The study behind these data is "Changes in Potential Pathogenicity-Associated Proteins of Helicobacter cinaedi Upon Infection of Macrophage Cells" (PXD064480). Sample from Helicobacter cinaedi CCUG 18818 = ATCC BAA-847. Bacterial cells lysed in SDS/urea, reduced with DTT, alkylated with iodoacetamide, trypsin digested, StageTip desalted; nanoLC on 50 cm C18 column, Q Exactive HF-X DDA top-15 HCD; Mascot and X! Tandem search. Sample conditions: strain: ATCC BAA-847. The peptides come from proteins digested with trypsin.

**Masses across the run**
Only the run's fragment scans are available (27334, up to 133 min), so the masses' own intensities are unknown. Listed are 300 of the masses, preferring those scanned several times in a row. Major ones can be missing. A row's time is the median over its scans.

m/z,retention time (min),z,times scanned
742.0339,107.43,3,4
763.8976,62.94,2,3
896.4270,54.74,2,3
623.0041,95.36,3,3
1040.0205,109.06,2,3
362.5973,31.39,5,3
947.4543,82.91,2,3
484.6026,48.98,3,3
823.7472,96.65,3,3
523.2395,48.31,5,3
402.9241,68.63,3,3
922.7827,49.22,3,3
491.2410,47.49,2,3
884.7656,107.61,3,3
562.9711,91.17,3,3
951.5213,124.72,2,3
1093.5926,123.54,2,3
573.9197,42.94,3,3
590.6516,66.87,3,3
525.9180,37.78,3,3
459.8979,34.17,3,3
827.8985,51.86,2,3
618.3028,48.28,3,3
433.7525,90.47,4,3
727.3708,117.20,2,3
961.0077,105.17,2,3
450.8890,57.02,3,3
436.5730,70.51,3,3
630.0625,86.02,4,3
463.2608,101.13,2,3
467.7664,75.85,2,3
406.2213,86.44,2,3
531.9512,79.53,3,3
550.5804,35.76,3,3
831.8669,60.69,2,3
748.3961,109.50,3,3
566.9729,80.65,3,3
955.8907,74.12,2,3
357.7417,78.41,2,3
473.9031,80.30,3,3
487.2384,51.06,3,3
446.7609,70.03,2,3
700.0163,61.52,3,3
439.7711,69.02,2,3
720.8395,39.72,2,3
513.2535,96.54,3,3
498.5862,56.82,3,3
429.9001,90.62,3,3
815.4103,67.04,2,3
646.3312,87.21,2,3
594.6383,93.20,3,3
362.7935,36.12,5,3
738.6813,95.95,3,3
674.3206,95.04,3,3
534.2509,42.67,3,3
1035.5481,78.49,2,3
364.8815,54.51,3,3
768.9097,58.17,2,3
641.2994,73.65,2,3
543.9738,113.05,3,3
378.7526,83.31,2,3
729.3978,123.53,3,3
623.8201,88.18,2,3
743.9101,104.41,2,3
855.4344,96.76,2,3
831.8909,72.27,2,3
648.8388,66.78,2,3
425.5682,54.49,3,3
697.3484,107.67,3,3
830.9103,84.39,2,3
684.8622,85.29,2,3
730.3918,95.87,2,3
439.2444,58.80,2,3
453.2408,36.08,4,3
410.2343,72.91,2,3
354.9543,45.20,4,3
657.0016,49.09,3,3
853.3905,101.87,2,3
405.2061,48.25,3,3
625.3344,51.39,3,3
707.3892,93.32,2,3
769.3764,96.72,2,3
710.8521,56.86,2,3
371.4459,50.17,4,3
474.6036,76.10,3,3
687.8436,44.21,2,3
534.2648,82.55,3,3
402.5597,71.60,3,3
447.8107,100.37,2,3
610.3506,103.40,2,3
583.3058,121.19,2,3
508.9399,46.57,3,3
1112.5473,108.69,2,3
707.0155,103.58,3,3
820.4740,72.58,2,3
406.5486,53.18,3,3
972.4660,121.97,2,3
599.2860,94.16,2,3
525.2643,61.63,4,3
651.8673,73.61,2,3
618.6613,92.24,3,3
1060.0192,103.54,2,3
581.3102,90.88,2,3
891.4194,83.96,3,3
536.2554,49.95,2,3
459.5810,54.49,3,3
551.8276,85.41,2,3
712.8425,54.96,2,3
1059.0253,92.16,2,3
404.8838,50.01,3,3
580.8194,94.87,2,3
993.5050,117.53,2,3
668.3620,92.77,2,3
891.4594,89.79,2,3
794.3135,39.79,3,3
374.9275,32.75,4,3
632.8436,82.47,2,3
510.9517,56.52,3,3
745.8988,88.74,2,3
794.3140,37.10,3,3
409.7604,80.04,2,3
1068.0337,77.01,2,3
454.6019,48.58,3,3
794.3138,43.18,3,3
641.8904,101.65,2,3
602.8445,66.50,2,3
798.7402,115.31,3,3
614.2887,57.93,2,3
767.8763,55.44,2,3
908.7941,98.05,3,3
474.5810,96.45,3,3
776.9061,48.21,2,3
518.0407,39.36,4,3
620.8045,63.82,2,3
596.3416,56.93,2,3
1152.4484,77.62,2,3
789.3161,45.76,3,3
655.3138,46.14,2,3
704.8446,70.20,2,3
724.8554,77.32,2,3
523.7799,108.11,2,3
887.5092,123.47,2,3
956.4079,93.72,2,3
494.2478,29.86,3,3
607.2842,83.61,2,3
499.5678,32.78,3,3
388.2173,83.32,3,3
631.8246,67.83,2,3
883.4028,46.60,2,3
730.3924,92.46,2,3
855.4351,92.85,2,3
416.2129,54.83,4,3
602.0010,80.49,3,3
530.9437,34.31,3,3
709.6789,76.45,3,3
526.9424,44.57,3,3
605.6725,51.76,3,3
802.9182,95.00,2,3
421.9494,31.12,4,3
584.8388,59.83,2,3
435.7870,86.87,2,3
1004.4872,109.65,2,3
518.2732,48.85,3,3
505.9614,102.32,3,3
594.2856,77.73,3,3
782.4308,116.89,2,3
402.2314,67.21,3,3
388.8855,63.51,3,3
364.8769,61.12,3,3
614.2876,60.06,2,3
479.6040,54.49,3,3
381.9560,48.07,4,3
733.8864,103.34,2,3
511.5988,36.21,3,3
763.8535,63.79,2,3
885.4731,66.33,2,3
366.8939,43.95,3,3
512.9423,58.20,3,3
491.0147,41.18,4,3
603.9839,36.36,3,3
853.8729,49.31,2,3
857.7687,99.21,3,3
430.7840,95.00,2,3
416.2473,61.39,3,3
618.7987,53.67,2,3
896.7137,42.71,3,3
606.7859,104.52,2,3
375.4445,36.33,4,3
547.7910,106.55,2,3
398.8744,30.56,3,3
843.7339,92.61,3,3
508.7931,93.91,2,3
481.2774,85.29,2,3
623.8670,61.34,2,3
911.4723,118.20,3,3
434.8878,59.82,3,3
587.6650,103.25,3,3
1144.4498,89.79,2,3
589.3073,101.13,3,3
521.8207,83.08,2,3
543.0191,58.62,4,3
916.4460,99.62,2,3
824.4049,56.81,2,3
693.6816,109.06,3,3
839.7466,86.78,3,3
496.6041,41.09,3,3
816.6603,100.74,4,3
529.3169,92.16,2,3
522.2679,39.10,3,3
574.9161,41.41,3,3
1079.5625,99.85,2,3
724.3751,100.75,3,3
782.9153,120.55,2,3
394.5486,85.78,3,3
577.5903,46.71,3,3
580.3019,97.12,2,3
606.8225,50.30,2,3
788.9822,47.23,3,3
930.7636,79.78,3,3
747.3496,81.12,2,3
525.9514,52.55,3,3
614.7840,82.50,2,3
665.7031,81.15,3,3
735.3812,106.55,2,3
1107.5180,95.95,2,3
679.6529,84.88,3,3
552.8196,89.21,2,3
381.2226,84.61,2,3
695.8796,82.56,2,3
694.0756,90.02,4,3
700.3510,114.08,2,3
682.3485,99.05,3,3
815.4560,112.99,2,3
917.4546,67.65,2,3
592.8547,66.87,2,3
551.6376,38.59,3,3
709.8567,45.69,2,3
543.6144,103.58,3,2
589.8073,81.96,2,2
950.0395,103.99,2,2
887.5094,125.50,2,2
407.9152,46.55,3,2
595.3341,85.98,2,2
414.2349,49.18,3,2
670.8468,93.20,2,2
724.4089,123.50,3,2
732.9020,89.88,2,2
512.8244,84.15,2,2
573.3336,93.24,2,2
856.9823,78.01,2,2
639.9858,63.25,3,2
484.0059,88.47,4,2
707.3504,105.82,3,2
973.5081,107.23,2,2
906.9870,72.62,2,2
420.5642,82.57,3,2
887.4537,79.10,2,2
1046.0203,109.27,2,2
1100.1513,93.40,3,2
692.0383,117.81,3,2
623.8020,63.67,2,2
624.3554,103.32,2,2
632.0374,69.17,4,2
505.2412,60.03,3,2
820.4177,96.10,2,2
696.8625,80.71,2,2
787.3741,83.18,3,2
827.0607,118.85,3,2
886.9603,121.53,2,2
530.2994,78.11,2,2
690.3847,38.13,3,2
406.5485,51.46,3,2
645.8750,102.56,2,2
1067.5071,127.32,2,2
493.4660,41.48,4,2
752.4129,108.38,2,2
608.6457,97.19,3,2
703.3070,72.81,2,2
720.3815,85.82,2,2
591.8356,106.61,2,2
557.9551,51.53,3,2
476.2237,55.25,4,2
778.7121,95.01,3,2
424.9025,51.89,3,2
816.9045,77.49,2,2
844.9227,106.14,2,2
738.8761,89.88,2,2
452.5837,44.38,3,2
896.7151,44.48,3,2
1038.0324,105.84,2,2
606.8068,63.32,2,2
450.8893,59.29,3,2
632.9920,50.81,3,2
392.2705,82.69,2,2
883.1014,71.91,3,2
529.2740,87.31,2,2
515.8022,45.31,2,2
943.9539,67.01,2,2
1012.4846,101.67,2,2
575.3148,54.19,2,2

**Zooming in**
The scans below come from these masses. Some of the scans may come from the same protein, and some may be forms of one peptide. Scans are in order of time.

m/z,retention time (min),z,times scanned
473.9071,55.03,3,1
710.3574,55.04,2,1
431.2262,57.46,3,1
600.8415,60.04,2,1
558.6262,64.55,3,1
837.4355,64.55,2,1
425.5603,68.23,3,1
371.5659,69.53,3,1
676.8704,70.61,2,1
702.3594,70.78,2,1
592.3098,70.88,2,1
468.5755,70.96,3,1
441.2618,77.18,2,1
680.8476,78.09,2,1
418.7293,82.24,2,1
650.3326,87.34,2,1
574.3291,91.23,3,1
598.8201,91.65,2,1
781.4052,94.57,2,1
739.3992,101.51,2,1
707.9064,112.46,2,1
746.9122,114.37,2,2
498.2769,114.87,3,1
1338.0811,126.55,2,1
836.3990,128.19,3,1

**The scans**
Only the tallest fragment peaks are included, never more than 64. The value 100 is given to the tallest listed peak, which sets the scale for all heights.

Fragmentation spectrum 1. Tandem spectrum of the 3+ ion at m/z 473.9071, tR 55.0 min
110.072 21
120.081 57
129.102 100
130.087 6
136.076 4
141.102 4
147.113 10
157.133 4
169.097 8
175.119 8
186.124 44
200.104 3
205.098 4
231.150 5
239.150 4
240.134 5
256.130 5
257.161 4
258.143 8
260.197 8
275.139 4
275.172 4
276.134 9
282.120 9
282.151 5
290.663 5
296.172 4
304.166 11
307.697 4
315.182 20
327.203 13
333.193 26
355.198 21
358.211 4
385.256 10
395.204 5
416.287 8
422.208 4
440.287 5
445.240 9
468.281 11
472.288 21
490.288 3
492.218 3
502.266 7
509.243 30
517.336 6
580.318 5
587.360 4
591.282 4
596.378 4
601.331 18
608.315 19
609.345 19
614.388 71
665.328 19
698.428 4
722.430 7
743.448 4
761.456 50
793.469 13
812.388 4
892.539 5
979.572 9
Best match: SGHLNVFGVSM[+15.9949]QK (prob. 0.99)
Source protein: ABC transporter, ATP-binding protein (ftsE, A0AAI8MQC3)
Explained peaks:
147.11 y1
275.17 y2
422.21 y3
665.33 y6
282.12 b3
395.20 b4
509.24 b5
608.32 b6
129.10 y1-H2O
130.09 y1-NH3
257.16 y2-H2O
258.14 y2-NH3
358.21 y3-CH4SO
445.24 y4-CH4SO
601.33 y6-CH4SO
492.22 b5-NH3
591.28 b6-NH3
580.32 a6
304.17 int. VFG
327.20 int. LNV
110.07 imm H
120.08 imm F

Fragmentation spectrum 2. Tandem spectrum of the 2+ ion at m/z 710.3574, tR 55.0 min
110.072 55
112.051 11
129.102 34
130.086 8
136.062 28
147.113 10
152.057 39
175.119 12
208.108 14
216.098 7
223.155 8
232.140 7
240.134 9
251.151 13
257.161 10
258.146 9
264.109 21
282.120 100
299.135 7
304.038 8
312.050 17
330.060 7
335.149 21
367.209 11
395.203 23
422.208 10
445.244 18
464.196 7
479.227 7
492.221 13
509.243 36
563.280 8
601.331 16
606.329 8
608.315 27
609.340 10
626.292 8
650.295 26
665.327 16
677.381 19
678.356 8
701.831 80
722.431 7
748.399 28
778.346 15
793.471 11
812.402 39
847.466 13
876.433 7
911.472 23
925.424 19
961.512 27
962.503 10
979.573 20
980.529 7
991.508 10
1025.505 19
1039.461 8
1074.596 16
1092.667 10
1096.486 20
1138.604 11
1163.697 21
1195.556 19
Same neutral mass as scan 1, at another charge and at about the same time. Recurring here: scan 1's b3, b4, b5, b6, y1, y3 and y6.
Best match: SGHLNVFGVSM[+15.9949]QK (prob. 0.99)
Source protein: ABC transporter, ATP-binding protein (ftsE, A0AAI8MQC3)
Explained peaks:
147.11 y1
422.21 y3
665.33 y6
1025.51 y9
282.12 b3
395.20 b4
509.24 b5
608.32 b6
812.40 b8
911.47 b9
129.10 y1-H2O
130.09 y1-NH3
257.16 y2-H2O
258.15 y2-NH3
601.33 y6-CH4SO
748.40 y7-CH4SO
847.47 y8-CH4SO
961.51 y9-CH4SO
1074.60 y10-CH4SO
264.11 b3-H2O
492.22 b5-NH3
367.21 a4
678.36 prec-CH4SO(2+)
223.16 int. HL-CO
251.15 int. HL
110.07 imm H
Apparently also in the isolation window: QPVGNFQSVEC[+57.0215]R/2 at m/z 710.84, with y1 175.12, y2 335.15, y5 650.30, y6 778.35, y8 1039.46, y9 1096.49, y10 1195.56

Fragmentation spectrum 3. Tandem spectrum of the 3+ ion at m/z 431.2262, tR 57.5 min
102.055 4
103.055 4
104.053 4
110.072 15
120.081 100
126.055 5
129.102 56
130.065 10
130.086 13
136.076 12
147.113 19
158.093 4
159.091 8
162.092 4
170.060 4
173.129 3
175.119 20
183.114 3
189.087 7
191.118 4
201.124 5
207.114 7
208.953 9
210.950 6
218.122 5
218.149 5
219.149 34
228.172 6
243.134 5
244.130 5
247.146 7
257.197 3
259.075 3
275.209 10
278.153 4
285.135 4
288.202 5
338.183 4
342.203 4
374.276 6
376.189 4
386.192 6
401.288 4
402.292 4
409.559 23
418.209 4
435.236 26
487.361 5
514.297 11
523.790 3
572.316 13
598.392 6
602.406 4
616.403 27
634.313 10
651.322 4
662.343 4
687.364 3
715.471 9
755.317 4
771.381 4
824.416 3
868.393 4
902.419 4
Best match: M[+15.9949]PDRLNIPYR picked at isotope +1 (prob. 0.99)
Source protein: ABC transporter, ATP-binding protein (ftsE, A0AAI8MQC3)
Explained peaks:
175.12 y1
338.18 y2
435.24 y3
218.12 y3(2+)
523.79 y8(2+)
572.32 y9(2+)
158.09 y1-NH3
418.21 y3-NH3
409.56 prec-CH4SO(3+)
104.05 imm M
136.08 imm Y

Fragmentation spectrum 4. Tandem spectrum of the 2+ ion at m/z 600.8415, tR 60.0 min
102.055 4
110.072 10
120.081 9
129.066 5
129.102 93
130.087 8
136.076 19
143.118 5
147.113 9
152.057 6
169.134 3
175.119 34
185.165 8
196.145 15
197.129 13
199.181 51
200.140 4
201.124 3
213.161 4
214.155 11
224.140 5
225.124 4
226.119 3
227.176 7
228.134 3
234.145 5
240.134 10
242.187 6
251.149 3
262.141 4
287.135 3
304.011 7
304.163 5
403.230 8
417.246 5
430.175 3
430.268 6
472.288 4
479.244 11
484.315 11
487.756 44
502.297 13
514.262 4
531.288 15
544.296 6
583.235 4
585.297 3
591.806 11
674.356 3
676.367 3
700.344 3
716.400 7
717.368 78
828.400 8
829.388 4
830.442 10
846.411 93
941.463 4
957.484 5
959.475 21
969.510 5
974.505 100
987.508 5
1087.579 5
Best match: LIKEWNIER (prob. 0.99)
Source protein: ABC transporter, ATP-binding protein (ftsE, A0AAI8MQC3)
Explained peaks:
175.12 y1
304.16 y2
417.25 y3
531.29 y4
717.37 y5
846.41 y6
974.51 y7
487.76 y7(2+)
544.30 y8(2+)
227.18 b2
484.32 b4
287.14 y2-NH3
514.26 y4-NH3
700.34 y5-NH3
828.40 y6-H2O
829.39 y6-NH3
957.48 y7-NH3
479.24 y7-NH3(2+)
234.15 b4-NH3(2+)
199.18 a2
200.14 int. NI-CO
228.13 int. NI
242.19 int. IK
430.18 int. EWN
102.06 imm E
Apparently also in the isolation window: QIENDVVLDR/2 at m/z 600.82, with y3 403.23, y4 502.30, y7 830.44, y8 959.48

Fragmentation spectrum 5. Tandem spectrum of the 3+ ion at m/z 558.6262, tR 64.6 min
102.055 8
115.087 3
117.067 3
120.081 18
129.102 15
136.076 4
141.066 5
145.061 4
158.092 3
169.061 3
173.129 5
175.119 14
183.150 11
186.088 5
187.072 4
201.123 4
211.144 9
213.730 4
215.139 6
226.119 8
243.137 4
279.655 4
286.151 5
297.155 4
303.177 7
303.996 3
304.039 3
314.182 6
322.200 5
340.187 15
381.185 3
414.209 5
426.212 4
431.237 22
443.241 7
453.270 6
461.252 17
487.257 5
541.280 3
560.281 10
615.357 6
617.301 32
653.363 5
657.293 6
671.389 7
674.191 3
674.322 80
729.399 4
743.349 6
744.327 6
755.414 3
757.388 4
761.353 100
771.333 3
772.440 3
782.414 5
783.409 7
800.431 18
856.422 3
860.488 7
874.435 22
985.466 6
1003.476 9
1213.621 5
Best match: ANKFPLELSGGEQQR (prob. 0.99)
Source protein: ABC transporter, ATP-binding protein (ftsE, A0AAI8MQC3)
Explained peaks:
175.12 y1
303.18 y2
431.24 y3
560.28 y4
617.30 y5
674.32 y6
761.35 y7
381.19 y7(2+)
874.44 y8
1003.48 y9
1213.62 y11
186.09 b2
314.18 b3
461.25 b4
279.66 b5(2+)
671.39 b6
800.43 b7
286.15 y2-NH3
414.21 y3-NH3
657.29 y6-NH3
743.35 y7-H2O
744.33 y7-NH3
856.42 y8-H2O
985.47 y9-H2O
169.06 b2-NH3
297.16 b3-NH3
443.24 b4-H2O
541.28 b5-NH3
782.41 b7-H2O
783.41 b7-NH3
158.09 a2
772.44 a7
117.07 int. SG-CO
145.06 int. SG
173.13 int. LS-CO
183.15 int. PL-CO
187.07 int. GE
201.12 int. LS
211.14 int. PL
340.19 int. PLE
453.27 int. PLEL
487.26 int. FPLE
102.06 imm E
120.08 imm F

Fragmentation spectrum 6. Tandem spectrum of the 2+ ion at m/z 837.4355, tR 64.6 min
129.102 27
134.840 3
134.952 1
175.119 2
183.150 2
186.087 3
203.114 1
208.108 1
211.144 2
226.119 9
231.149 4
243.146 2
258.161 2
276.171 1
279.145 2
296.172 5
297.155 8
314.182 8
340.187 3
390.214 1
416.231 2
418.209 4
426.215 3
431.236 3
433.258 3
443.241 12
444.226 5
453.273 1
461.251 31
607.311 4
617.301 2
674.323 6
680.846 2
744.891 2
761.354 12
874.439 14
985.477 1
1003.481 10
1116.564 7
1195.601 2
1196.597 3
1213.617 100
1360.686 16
The same neutral mass as scan 5, at another charge and at about the same time. Shared peaks include scan 5's y1, y3, y5, y6, y7, y8, y9 and y11.
Best match: ANKFPLELSGGEQQR (prob. 0.99)
Source protein: ABC transporter, ATP-binding protein (ftsE, A0AAI8MQC3)
Explained peaks:
175.12 y1
431.24 y3
617.30 y5
674.32 y6
761.35 y7
874.44 y8
1003.48 y9
1116.56 y10
1213.62 y11
607.31 y11(2+)
1360.69 y12
680.85 y12(2+)
744.89 y13(2+)
186.09 b2
314.18 b3
461.25 b4
985.48 y9-H2O
1195.60 y11-H2O
1196.60 y11-NH3
296.17 b3-H2O
297.16 b3-NH3
443.24 b4-H2O
444.23 b4-NH3
433.26 a4
183.15 int. PL-CO
211.14 int. PL
243.15 int. NK
276.17 int. KF
340.19 int. PLE
390.21 int. NKF
453.27 int. PLEL

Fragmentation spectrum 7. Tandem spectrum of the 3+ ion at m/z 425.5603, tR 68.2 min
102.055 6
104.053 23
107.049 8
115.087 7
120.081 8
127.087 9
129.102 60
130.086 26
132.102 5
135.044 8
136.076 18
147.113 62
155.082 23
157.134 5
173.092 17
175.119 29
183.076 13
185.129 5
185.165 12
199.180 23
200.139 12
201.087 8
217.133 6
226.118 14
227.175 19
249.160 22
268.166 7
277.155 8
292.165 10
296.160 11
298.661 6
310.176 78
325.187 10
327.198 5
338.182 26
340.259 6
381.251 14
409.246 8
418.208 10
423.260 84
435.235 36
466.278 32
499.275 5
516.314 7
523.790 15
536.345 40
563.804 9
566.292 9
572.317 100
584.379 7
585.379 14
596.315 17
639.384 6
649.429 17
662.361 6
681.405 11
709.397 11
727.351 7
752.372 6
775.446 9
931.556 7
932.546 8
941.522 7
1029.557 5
Best match: MPDRLNIPYR (prob. 0.99)
Source protein: ABC transporter, ATP-binding protein (ftsE, A0AAI8MQC3)
Explained peaks:
175.12 y1
338.18 y2
435.24 y3
662.36 y5
775.45 y6
931.56 y7
466.28 y7(2+)
523.79 y8(2+)
572.32 y9(2+)
727.35 b6
418.21 y3-NH3
1029.56 y8-NH3
563.80 y9-NH3(2+)
325.19 int. NIP
596.32 int. PDRLN
709.40 int. PDRLNI
104.05 imm M
136.08 imm Y

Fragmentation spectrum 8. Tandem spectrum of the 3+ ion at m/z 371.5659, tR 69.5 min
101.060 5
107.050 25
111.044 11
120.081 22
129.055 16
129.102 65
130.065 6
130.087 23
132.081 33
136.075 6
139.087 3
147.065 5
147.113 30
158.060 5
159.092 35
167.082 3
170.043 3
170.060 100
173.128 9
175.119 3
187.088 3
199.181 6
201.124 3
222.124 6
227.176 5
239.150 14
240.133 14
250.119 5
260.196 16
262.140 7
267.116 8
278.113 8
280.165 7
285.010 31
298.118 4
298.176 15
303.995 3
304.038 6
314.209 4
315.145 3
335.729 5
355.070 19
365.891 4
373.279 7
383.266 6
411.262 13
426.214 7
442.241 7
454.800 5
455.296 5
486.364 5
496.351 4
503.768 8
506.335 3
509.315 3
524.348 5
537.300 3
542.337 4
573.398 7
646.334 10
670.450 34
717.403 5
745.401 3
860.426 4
Best match: WQKPSLLLK (prob. 0.99)
Source protein: Lipooligosaccharide 5G8 epitope biosynthesis-protein (HCBAA847_0571, A0AAI8QGL3)
Explained peaks:
147.11 y1
260.20 y2
373.28 y3
486.36 y4
573.40 y5
670.45 y6
335.73 y6(2+)
315.15 b2
222.12 b3(2+)
129.10 y1-H2O
130.09 y1-NH3
454.80 y8-H2O(2+)
455.30 y8-NH3(2+)
298.12 b2-NH3
426.21 b3-NH3
262.14 b4-NH3(2+)
365.89 prec-NH3(3+)
280.17 int. PSL-H2O
298.18 int. PSL
314.21 int. SLL
411.26 int. PSLL
524.35 int. PSLLL
159.09 imm W

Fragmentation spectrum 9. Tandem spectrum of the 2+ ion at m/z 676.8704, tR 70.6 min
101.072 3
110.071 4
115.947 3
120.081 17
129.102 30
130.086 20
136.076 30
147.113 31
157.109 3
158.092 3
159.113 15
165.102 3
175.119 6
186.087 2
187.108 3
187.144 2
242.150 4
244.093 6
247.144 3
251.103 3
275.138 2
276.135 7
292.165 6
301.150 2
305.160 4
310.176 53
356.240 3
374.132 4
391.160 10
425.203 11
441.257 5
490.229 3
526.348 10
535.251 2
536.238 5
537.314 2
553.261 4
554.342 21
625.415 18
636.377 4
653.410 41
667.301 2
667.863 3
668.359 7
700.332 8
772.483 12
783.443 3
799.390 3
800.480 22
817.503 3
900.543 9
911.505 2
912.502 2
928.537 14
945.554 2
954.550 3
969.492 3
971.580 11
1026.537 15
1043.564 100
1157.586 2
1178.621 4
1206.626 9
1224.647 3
Best match: RNIGIVFQDYK (prob. 0.99)
Source protein: ABC transporter, ATP-binding protein (ftsE, A0AAI8MQC3)
Explained peaks:
147.11 y1
310.18 y2
425.20 y3
553.26 y4
700.33 y5
441.26 b4
554.34 b5
653.41 b6
800.48 b7
928.54 b8
1043.56 b9
1206.63 b10
129.10 y1-H2O
130.09 y1-NH3
292.17 y2-H2O
535.25 y4-H2O
536.24 y4-NH3
1178.62 y10-H2O
537.31 b5-NH3
636.38 b6-NH3
911.51 b8-NH3
1026.54 b9-NH3
356.24 a3
526.35 a5
625.42 a6
772.48 a7
900.54 a8
667.86 prec-H2O(2+)
668.36 prec-NH3(2+)
244.09 int. QD
247.14 int. VF
276.14 int. FQ
391.16 int. FQD
490.23 int. VFQD
101.07 imm Q
120.08 imm F
136.08 imm Y
912.50 b8-NH3+i

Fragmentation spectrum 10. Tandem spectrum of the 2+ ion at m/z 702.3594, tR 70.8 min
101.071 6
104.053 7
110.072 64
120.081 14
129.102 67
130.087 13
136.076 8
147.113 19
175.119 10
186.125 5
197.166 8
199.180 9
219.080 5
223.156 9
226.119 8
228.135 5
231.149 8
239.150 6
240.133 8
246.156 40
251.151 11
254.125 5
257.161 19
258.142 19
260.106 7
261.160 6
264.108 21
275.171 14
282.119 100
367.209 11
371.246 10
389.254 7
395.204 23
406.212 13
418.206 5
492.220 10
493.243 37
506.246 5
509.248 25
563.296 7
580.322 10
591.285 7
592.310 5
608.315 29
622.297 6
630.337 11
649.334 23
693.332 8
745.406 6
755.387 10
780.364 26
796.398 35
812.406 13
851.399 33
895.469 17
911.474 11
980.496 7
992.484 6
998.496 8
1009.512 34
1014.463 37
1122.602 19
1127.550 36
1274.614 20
Against scan 1, this peptide measures about 16.00 Da lighter. Shared peaks include scan 1's b3, b4, b5, b6, y1 and y2. Shifted by that mass: that scan's y3 to 406.21, y6 to 649.33.
Best match: SGHLNVFGVSMQK (prob. 0.99)
Source protein: ABC transporter, ATP-binding protein (ftsE, A0AAI8MQC3)
Explained peaks:
147.11 y1
275.17 y2
406.21 y3
493.24 y4
592.31 y5
649.33 y6
796.40 y7
895.47 y8
1009.51 y9
1122.60 y10
630.34 y11(2+)
282.12 b3
395.20 b4
509.25 b5
608.32 b6
755.39 b7
812.41 b8
911.47 b9
998.50 b10
129.10 y1-H2O
130.09 y1-NH3
257.16 y2-H2O
258.14 y2-NH3
992.48 y9-NH3
264.11 b3-H2O
492.22 b5-NH3
591.29 b6-NH3
980.50 b10-H2O
254.13 a3
367.21 a4
580.32 a6
219.08 int. SM
223.16 int. HL-CO
228.14 int. LN
251.15 int. HL
260.11 int. MQ
418.21 int. NVFG
101.07 imm Q
104.05 imm M
110.07 imm H
120.08 imm F

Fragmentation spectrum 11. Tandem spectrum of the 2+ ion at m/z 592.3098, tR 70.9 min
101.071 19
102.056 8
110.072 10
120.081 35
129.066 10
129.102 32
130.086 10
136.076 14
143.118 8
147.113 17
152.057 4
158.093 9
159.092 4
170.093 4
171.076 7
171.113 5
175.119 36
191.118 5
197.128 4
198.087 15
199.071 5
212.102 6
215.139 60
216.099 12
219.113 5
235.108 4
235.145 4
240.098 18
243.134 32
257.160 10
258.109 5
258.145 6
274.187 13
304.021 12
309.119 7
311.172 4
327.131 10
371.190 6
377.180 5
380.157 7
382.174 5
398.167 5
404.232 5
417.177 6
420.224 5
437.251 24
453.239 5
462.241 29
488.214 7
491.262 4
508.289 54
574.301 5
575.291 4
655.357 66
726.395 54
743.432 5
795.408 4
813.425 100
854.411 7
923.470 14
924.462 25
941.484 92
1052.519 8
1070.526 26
Best match: IEQSAFAYVR (prob. 0.99)
Source protein: Lipooligosaccharide 5G8 epitope biosynthesis-protein (HCBAA847_0571, A0AAI8QGL3)
Explained peaks:
175.12 y1
274.19 y2
437.25 y3
508.29 y4
655.36 y5
726.40 y6
813.43 y7
941.48 y8
1070.53 y9
243.13 b2
371.19 b3
158.09 y1-NH3
257.16 y2-NH3
420.22 y3-NH3
491.26 y4-NH3
795.41 y7-H2O
923.47 y8-H2O
924.46 y8-NH3
462.24 y8-H2O(2+)
1052.52 y9-H2O
215.14 a2
191.12 int. AF-CO
198.09 int. QS-H2O
216.10 int. QS
219.11 int. AF
235.11 int. AY
240.10 int. EQ-H2O
258.11 int. EQ
377.18 int. SAFA
382.17 int. FAY
101.07 imm Q
102.06 imm E
120.08 imm F
136.08 imm Y

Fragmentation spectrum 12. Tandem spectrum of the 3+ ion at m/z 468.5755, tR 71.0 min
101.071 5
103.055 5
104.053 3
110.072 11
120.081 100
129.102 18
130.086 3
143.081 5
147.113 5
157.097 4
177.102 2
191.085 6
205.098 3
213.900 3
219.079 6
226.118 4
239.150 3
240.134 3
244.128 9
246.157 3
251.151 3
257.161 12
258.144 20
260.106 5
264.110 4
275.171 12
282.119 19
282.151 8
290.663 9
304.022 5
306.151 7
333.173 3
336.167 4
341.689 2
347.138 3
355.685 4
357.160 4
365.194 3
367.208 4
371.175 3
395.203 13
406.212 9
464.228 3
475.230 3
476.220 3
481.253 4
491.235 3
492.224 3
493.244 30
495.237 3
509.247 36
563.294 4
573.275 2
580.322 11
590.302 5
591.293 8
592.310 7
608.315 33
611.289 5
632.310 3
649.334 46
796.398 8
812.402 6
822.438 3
Same neutral mass as scan 10, at another charge and at about the same time. Recurring here: that scan's b8, y1, y2, y3, y4, y5, y6 and y7.
Best match: SGHLNVFGVSMQK (prob. 0.99)
Source protein: ABC transporter, ATP-binding protein (ftsE, A0AAI8MQC3)
Explained peaks:
147.11 y1
275.17 y2
406.21 y3
493.24 y4
592.31 y5
649.33 y6
796.40 y7
282.12 b3
395.20 b4
509.25 b5
608.32 b6
812.40 b8
129.10 y1-H2O
130.09 y1-NH3
257.16 y2-H2O
258.14 y2-NH3
475.23 y4-H2O
476.22 y4-NH3
632.31 y6-NH3
264.11 b3-H2O
491.24 b5-H2O
492.22 b5-NH3
590.30 b6-H2O
591.29 b6-NH3
367.21 a4
481.25 a5
580.32 a6
157.10 int. GV
177.10 int. FG-CO
191.09 int. SM-CO
205.10 int. FG
219.08 int. SM
226.12 int. GVS-H2O
244.13 int. GVS
251.15 int. HL
260.11 int. MQ
347.14 int. SMQ
365.19 int. HLN
101.07 imm Q
104.05 imm M
110.07 imm H
120.08 imm F

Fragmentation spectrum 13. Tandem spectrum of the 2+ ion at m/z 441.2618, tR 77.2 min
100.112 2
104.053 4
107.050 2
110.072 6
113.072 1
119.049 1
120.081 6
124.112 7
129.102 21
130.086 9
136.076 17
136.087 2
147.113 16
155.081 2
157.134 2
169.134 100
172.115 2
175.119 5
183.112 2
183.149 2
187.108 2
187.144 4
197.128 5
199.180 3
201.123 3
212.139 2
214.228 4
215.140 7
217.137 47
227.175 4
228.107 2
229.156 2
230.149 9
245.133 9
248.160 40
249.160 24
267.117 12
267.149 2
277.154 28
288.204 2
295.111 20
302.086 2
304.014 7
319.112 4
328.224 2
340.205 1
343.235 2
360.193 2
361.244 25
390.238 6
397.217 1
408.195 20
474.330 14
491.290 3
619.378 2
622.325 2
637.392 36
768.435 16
Best match: LMYLITK (prob. 0.99)
Source protein: Lipooligosaccharide 5G8 epitope biosynthesis-protein (HCBAA847_0571, A0AAI8QGL3)
Explained peaks:
147.11 y1
248.16 y2
361.24 y3
474.33 y4
637.39 y5
768.44 y6
245.13 b2
408.20 b3
129.10 y1-H2O
130.09 y1-NH3
230.15 y2-H2O
343.24 y3-H2O
229.16 y4-NH3(2+)
619.38 y5-H2O
217.14 a2
187.14 int. IT-CO
197.13 int. IT-H2O
199.18 int. LI-CO
215.14 int. IT
227.18 int. LI
249.16 int. YL-CO
267.12 int. MY-CO
277.15 int. YL
295.11 int. MY
328.22 int. LIT
390.24 int. YLI
491.29 int. YLIT
104.05 imm M
136.08 imm Y

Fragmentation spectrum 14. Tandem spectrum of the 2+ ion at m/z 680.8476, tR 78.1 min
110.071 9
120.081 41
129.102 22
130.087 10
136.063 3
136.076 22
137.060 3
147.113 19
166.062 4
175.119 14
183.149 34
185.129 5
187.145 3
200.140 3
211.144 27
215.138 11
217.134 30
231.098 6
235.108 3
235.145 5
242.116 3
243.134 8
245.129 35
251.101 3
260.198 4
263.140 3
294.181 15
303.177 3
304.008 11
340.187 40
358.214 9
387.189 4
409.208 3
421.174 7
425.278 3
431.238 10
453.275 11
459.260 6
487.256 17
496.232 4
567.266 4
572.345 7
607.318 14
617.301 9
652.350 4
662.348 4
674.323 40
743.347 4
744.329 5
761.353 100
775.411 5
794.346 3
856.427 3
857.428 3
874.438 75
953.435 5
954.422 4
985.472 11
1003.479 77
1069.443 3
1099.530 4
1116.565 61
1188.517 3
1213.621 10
Compared with scan 6, this peptide measures about 313.18 Da lighter. Shared peaks include that scan's y5, y6, y7, y8, y9, y10, y11 and y11(2+).
Best match: FPLELSGGEQQR (prob. 0.99)
Source protein: ABC transporter, ATP-binding protein (ftsE, A0AAI8MQC3)
Explained peaks:
175.12 y1
303.18 y2
431.24 y3
617.30 y5
674.32 y6
761.35 y7
874.44 y8
1003.48 y9
1116.57 y10
1213.62 y11
607.32 y11(2+)
245.13 b2
358.21 b3
487.26 b4
743.35 y7-H2O
744.33 y7-NH3
856.43 y8-H2O
985.47 y9-H2O
1099.53 y10-NH3
217.13 a2
459.26 a4
183.15 int. PL-CO
211.14 int. PL
215.14 int. LE-CO
243.13 int. LE
340.19 int. PLE
387.19 int. ELSG
453.28 int. PLEL
120.08 imm F
857.43 y8-H2O+i

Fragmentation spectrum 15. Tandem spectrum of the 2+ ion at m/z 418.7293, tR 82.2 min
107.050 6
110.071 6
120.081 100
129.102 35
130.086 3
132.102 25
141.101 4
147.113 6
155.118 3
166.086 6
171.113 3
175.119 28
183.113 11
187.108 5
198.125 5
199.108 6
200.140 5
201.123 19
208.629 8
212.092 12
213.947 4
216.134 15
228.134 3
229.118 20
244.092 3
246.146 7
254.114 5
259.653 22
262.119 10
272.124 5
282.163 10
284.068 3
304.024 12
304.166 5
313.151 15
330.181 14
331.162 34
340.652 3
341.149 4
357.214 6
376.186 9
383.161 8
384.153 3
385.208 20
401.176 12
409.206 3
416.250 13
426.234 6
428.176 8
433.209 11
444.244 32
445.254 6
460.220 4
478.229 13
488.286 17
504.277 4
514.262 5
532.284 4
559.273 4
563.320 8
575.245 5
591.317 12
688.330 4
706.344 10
Best match: SKDIFNL (prob. 0.99)
Source protein: Lipooligosaccharide 5G8 epitope biosynthesis-protein (HCBAA847_0571, A0AAI8QGL3)
Explained peaks:
132.10 y1
246.15 y2
216.13 b2
331.16 b3
444.24 b4
591.32 b5
228.13 y2-H2O
229.12 y2-NH3
376.19 y3-NH3
488.29 y4-H2O
198.13 b2-H2O
199.11 b2-NH3
313.15 b3-H2O
426.23 b4-H2O
688.33 b6-NH3
416.25 a4
563.32 a5
262.12 int. FN
357.21 int. KDI
120.08 imm F

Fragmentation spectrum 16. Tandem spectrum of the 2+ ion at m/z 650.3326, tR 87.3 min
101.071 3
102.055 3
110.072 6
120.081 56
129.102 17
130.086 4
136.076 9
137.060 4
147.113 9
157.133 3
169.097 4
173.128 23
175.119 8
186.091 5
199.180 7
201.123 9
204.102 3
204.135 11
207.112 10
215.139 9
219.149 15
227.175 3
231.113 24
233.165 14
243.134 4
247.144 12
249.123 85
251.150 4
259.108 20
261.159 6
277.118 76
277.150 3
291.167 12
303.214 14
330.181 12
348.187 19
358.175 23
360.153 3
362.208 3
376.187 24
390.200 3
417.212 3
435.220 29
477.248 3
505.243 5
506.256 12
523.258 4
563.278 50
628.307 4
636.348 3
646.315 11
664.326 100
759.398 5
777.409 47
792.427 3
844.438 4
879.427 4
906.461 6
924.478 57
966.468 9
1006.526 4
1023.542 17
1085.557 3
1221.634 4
Best match: EFVFITGASGSGK (prob. 0.99)
Source protein: ABC transporter, ATP-binding protein (ftsE, A0AAI8MQC3)
Explained peaks:
147.11 y1
204.14 y2
291.17 y3
348.19 y4
435.22 y5
506.26 y6
563.28 y7
664.33 y8
777.41 y9
924.48 y10
1023.54 y11
277.12 b2
376.19 b3
523.26 b4
129.10 y1-H2O
130.09 y1-NH3
417.21 y5-H2O
646.32 y8-H2O
759.40 y9-H2O
906.46 y10-H2O
1006.53 y11-NH3
259.11 b2-H2O
358.18 b3-H2O
505.24 b4-H2O
102.06 a1
249.12 a2
215.14 int. IT
219.15 int. FV-CO
233.17 int. FI-CO
247.14 int. FV
261.16 int. FI
362.21 int. FIT
120.08 imm F

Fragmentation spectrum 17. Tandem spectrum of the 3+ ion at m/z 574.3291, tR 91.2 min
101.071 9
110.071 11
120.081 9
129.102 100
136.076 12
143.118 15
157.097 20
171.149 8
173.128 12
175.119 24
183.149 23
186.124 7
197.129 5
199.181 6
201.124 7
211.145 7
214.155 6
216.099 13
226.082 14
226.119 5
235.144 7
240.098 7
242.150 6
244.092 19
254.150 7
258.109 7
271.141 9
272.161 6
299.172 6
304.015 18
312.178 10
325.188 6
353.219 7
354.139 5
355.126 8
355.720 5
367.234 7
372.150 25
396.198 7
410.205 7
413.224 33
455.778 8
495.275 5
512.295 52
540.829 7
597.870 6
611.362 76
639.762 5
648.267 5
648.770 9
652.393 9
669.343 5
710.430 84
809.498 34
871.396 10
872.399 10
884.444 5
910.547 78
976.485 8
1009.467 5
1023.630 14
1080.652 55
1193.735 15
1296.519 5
Best match: GVNEQLGITVVVVTHR (prob. 0.99)
Source protein: ABC transporter, ATP-binding protein (ftsE, A0AAI8MQC3)
Explained peaks:
175.12 y1
312.18 y2
413.22 y3
512.30 y4
611.36 y5
710.43 y6
355.72 y6(2+)
809.50 y7
910.55 y8
455.78 y8(2+)
1023.63 y9
1080.65 y10
540.83 y10(2+)
1193.74 y11
157.10 b2
271.14 b3
396.20 y3-NH3
652.39 y12-H2O(2+)
129.10 a2
173.13 int. TV-CO
201.12 int. TV
214.16 int. QL-CO
216.10 int. NE-CO
226.08 int. NE-H2O
240.10 int. EQ-H2O
242.15 int. QL
244.09 int. NE
254.15 int. GIT-H2O
258.11 int. EQ
272.16 int. GIT
299.17 int. QLG
354.14 int. NEQ-H2O
372.15 int. NEQ
101.07 imm Q
110.07 imm H

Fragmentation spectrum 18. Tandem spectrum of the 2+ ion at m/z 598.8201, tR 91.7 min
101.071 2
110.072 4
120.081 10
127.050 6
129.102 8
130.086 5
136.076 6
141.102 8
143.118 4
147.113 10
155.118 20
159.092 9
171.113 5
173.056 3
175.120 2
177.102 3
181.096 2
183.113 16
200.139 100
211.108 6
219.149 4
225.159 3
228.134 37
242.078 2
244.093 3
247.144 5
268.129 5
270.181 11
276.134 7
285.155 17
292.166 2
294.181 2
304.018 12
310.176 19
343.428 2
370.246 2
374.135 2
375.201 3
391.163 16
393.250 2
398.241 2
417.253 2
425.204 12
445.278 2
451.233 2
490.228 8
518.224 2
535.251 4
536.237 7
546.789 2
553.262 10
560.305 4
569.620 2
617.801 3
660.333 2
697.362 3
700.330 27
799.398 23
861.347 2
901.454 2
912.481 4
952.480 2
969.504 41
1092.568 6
Compared with scan 9, the neutral mass is about 156.10 Da lighter. The peaks in common include that scan's y1, y2, y3, y4 and y5. Moved by the same mass: scan 9's b4 to 285.16 (b3 here), b5 to 398.24 (b4 here).
Best match: NIGIVFQDYK (prob. 0.99)
Source protein: ABC transporter, ATP-binding protein (ftsE, A0AAI8MQC3)
Explained peaks:
147.11 y1
310.18 y2
425.20 y3
553.26 y4
700.33 y5
799.40 y6
912.48 y7
969.50 y8
228.13 b2
285.16 b3
398.24 b4
129.10 y1-H2O
130.09 y1-NH3
292.17 y2-H2O
535.25 y4-H2O
536.24 y4-NH3
952.48 y8-NH3
211.11 b2-NH3
268.13 b3-NH3
200.14 a2
370.25 a4
143.12 int. IG-CO
171.11 int. IG
219.15 int. VF-CO
244.09 int. QD
247.14 int. VF
270.18 int. GIV
276.13 int. FQ
375.20 int. VFQ
391.16 int. FQD
490.23 int. VFQD
101.07 imm Q
120.08 imm F
136.08 imm Y

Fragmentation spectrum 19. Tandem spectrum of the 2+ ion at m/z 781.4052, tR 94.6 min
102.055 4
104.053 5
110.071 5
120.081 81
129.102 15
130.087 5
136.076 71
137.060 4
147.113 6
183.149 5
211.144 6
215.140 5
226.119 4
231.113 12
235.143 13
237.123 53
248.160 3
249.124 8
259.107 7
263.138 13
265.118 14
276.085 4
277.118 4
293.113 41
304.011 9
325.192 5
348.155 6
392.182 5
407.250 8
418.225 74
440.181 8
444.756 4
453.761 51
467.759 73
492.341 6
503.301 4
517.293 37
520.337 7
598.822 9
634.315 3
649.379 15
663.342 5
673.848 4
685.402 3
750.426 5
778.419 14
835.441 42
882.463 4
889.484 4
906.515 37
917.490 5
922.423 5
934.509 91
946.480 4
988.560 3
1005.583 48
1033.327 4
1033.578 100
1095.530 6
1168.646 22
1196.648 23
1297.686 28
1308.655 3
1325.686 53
Best match: RLHIEEGVVYEFA (prob. 0.99)
Source protein: ABC transporter, ATP-binding protein (ftsE, A0AAI8MQC3)
Explained peaks:
237.12 y2
407.25 b3
520.34 b4
649.38 b5
778.42 b6
835.44 b7
418.23 b7(2+)
934.51 b8
467.76 b8(2+)
1033.58 b9
517.29 b9(2+)
1196.65 b10
598.82 b10(2+)
1325.69 b11
663.34 b11(2+)
348.16 y3-H2O
917.49 b8-NH3
1308.66 b11-NH3
492.34 a4
750.43 a6
906.52 a8
1005.58 a9
1168.65 a10
1297.69 a11
235.14 int. VY-CO
249.12 int. EF-CO
259.11 int. EF-H2O
263.14 int. VY
265.12 int. YE-CO
277.12 int. EF
293.11 int. YE
392.18 int. VYE
440.18 int. YEF
102.06 imm E
110.07 imm H
120.08 imm F
136.08 imm Y

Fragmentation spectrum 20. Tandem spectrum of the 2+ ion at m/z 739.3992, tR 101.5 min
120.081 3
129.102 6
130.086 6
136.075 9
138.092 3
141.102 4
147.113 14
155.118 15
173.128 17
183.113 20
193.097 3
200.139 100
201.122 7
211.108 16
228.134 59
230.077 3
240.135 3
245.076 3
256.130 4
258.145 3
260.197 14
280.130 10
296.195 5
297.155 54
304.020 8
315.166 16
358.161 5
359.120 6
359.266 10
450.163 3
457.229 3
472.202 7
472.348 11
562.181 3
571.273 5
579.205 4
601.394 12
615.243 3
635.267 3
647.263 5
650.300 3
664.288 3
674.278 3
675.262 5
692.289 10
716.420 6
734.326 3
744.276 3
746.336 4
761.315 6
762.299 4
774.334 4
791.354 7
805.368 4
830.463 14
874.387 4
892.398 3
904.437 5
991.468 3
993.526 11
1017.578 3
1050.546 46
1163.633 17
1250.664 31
Best match: NLSLGYNDELVIK (prob. 0.99)
Source protein: ABC transporter, ATP-binding protein (ftsE, A0AAI8MQC3)
Explained peaks:
147.11 y1
260.20 y2
359.27 y3
472.35 y4
601.39 y5
716.42 y6
830.46 y7
993.53 y8
1050.55 y9
1163.63 y10
1250.66 y11
228.13 b2
315.17 b3
129.10 y1-H2O
130.09 y1-NH3
211.11 b2-NH3
297.16 b3-H2O
200.14 a2
173.13 int. LS-CO
183.11 int. LS-H2O
201.12 int. LS
230.08 int. ND
240.14 int. SLG-H2O
245.08 int. DE
258.15 int. SLG
358.16 int. DEL
359.12 int. NDE
450.16 int. GYND
457.23 int. DELV
472.20 int. NDEL
136.08 imm Y

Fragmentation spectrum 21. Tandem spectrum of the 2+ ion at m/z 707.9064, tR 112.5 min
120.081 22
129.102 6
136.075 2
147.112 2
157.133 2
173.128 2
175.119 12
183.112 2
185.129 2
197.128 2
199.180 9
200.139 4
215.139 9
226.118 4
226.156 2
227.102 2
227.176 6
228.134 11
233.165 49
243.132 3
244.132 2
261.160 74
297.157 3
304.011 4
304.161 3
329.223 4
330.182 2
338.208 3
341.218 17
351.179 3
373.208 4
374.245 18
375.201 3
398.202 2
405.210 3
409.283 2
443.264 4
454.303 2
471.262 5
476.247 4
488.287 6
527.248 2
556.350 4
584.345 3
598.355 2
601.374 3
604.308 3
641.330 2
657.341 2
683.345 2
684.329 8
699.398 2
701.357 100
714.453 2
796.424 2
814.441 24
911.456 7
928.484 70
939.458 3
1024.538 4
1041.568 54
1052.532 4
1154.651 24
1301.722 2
Best match: LFIINLPQATER (prob. 0.99)
Source protein: Lipooligosaccharide 5G8 epitope biosynthesis-protein (HCBAA847_0571, A0AAI8QGL3)
Explained peaks:
175.12 y1
304.16 y2
405.21 y3
476.25 y4
604.31 y5
701.36 y6
351.18 y6(2+)
814.44 y7
928.48 y8
1041.57 y9
1154.65 y10
1301.72 y11
261.16 b2
374.25 b3
601.37 b5
714.45 b6
683.35 y6-H2O
684.33 y6-NH3
796.42 y7-H2O
911.46 y8-NH3
1024.54 y9-NH3
584.35 b5-NH3
233.17 a2
699.40 prec-NH3(2+)
199.18 int. II-CO
200.14 int. IN-CO
226.12 int. PQ
227.18 int. II
228.13 int. IN
297.16 int. PQA
341.22 int. IIN
398.20 int. PQAT
454.30 int. IINL
488.29 int. FIIN
527.25 int. PQATE
120.08 imm F

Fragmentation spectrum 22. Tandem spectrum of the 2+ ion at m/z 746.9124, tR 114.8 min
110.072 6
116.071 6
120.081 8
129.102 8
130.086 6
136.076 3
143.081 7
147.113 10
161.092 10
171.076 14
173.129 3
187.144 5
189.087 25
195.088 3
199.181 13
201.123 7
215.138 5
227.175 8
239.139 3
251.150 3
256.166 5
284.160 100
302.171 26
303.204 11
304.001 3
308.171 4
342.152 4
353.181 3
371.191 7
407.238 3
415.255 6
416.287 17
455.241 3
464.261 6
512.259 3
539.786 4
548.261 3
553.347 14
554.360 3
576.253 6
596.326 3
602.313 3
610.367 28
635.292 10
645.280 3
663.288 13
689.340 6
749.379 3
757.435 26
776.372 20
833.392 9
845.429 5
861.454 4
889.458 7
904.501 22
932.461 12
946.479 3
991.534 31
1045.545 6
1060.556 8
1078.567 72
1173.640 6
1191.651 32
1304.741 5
Best match: STILSSFFGHLGVK (prob. 0.99)
Source protein: ABC transporter, ATP-binding protein (ftsE, A0AAI8MQC3)
Explained peaks:
147.11 y1
303.20 y3
416.29 y4
553.35 y5
610.37 y6
757.44 y7
904.50 y8
991.53 y9
1078.57 y10
539.79 y10(2+)
1191.65 y11
596.33 y11(2+)
1304.74 y12
189.09 b2
302.17 b3
415.26 b4
129.10 y1-H2O
130.09 y1-NH3
1060.56 y10-H2O
1173.64 y11-H2O
171.08 b2-H2O
284.16 b3-H2O
161.09 a2
173.13 int. LS-CO
187.14 int. TI-CO
195.09 int. GH
199.18 int. IL-CO
201.12 int. LS
215.14 int. TI
227.18 int. IL
251.15 int. HL
308.17 int. GHL
407.24 int. HLGV
455.24 int. FGHL
110.07 imm H
120.08 imm F

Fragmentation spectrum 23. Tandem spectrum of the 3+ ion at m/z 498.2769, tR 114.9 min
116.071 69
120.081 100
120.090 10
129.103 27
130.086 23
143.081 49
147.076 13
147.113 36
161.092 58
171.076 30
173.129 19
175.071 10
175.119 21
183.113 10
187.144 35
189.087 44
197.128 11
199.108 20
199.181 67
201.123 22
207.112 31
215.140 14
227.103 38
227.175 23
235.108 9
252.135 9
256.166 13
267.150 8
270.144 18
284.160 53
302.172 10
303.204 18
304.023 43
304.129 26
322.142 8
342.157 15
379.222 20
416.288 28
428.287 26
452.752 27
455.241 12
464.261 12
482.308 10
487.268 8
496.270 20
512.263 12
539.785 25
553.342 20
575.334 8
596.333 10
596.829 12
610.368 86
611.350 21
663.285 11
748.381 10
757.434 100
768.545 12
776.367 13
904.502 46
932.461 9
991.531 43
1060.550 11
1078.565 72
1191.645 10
Same neutral mass as scan 22, in a different charge state and at about the same time. Shared peaks include scan 22's y6, y7, y8, y9, y10, y10(2+), y11 and y11(2+).
Best match: STILSSFFGHLGVK (prob. 0.99)
Source protein: ABC transporter, ATP-binding protein (ftsE, A0AAI8MQC3)
Explained peaks:
147.11 y1
303.20 y3
416.29 y4
553.34 y5
610.37 y6
757.43 y7
379.22 y7(2+)
904.50 y8
452.75 y8(2+)
991.53 y9
496.27 y9(2+)
1078.57 y10
539.79 y10(2+)
1191.65 y11
596.33 y11(2+)
189.09 b2
302.17 b3
129.10 y1-H2O
130.09 y1-NH3
487.27 y9-H2O(2+)
1060.55 y10-H2O
171.08 b2-H2O
284.16 b3-H2O
161.09 a2
147.08 int. SS-CO
173.13 int. LS-CO
175.07 int. SS
183.11 int. LS-H2O
187.14 int. TI-CO
197.13 int. TI-H2O
199.18 int. IL-CO
201.12 int. LS
207.11 int. SF-CO
215.14 int. TI
227.18 int. IL
235.11 int. SF
342.16 int. FGH
455.24 int. FGHL
120.08 imm F
596.83 y11(2+)+i

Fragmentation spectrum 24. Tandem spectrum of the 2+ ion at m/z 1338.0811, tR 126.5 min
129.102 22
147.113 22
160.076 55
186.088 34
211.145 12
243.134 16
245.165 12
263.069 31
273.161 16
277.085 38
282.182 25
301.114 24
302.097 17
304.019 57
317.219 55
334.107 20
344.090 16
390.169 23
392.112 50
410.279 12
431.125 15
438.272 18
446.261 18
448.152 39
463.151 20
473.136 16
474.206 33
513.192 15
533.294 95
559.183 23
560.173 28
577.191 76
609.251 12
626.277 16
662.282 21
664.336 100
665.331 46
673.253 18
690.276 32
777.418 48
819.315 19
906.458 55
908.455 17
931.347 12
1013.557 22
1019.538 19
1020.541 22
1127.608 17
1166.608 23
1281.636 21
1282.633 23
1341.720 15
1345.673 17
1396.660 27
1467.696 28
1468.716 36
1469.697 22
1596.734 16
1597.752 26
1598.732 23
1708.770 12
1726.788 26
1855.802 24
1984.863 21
Best match: unknown

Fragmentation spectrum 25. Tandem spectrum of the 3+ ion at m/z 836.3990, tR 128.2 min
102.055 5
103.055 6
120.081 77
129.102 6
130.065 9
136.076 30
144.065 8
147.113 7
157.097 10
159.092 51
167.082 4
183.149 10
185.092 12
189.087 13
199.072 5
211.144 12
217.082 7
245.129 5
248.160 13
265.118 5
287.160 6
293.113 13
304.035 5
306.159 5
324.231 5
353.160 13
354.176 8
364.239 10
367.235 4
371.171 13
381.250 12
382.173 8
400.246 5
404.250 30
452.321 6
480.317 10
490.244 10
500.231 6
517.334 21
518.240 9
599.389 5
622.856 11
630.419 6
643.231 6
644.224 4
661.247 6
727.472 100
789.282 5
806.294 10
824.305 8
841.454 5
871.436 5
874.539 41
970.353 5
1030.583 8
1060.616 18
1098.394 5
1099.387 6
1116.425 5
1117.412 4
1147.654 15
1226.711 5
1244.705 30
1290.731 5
Best match: unknown

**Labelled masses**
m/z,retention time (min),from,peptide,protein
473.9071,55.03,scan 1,SGHLNVFGVSM[+15.9949]QK,ftsE
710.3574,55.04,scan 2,SGHLNVFGVSM[+15.9949]QK,ftsE
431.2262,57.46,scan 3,M[+15.9949]PDRLNIPYR picked at isotope +1,ftsE
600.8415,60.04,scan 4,LIKEWNIER,ftsE
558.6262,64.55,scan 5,ANKFPLELSGGEQQR,ftsE
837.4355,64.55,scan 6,ANKFPLELSGGEQQR,ftsE
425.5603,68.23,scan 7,MPDRLNIPYR,ftsE
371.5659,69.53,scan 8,WQKPSLLLK,Lipooligosaccharide 5G8 epitope biosynthesis-protein (A0AAI8QGL3)
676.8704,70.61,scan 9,RNIGIVFQDYK,ftsE
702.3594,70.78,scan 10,SGHLNVFGVSMQK,ftsE
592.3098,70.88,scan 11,IEQSAFAYVR,Lipooligosaccharide 5G8 epitope biosynthesis-protein (A0AAI8QGL3)
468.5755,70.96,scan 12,SGHLNVFGVSMQK,ftsE
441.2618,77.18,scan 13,LMYLITK,Lipooligosaccharide 5G8 epitope biosynthesis-protein (A0AAI8QGL3)
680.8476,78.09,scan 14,FPLELSGGEQQR,ftsE
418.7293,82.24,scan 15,SKDIFNL,Lipooligosaccharide 5G8 epitope biosynthesis-protein (A0AAI8QGL3)
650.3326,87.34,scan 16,EFVFITGASGSGK,ftsE
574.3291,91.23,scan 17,GVNEQLGITVVVVTHR,ftsE
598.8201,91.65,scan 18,NIGIVFQDYK,ftsE
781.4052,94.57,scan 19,RLHIEEGVVYEFA,ftsE
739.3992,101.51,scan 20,NLSLGYNDELVIK,ftsE
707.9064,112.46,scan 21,LFIINLPQATER,Lipooligosaccharide 5G8 epitope biosynthesis-protein (A0AAI8QGL3)
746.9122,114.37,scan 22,STILSSFFGHLGVK,ftsE
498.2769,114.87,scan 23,STILSSFFGHLGVK,ftsE
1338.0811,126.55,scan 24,unlabelled,-
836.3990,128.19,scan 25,unlabelled,-

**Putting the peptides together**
- Scans 1, 2, 3, 4, 5, 6, 7, 9, 10, 12, 14, 16, 17, 18, 19, 20, 22 and 23: 12 peptides of ABC transporter, ATP-binding protein (ftsE, A0AAI8MQC3). These scans cover residues 9-21, 31-70, 81-100, 133-147 and 184-222 of its 222 residues.
- Scans 8, 11, 13, 15 and 21: 5 peptides of Lipooligosaccharide 5G8 epitope biosynthesis-protein (HCBAA847_0571, A0AAI8QGL3). These scans cover residues 3-14, 112-128, 206-214 and 261-267 of its 267 residues.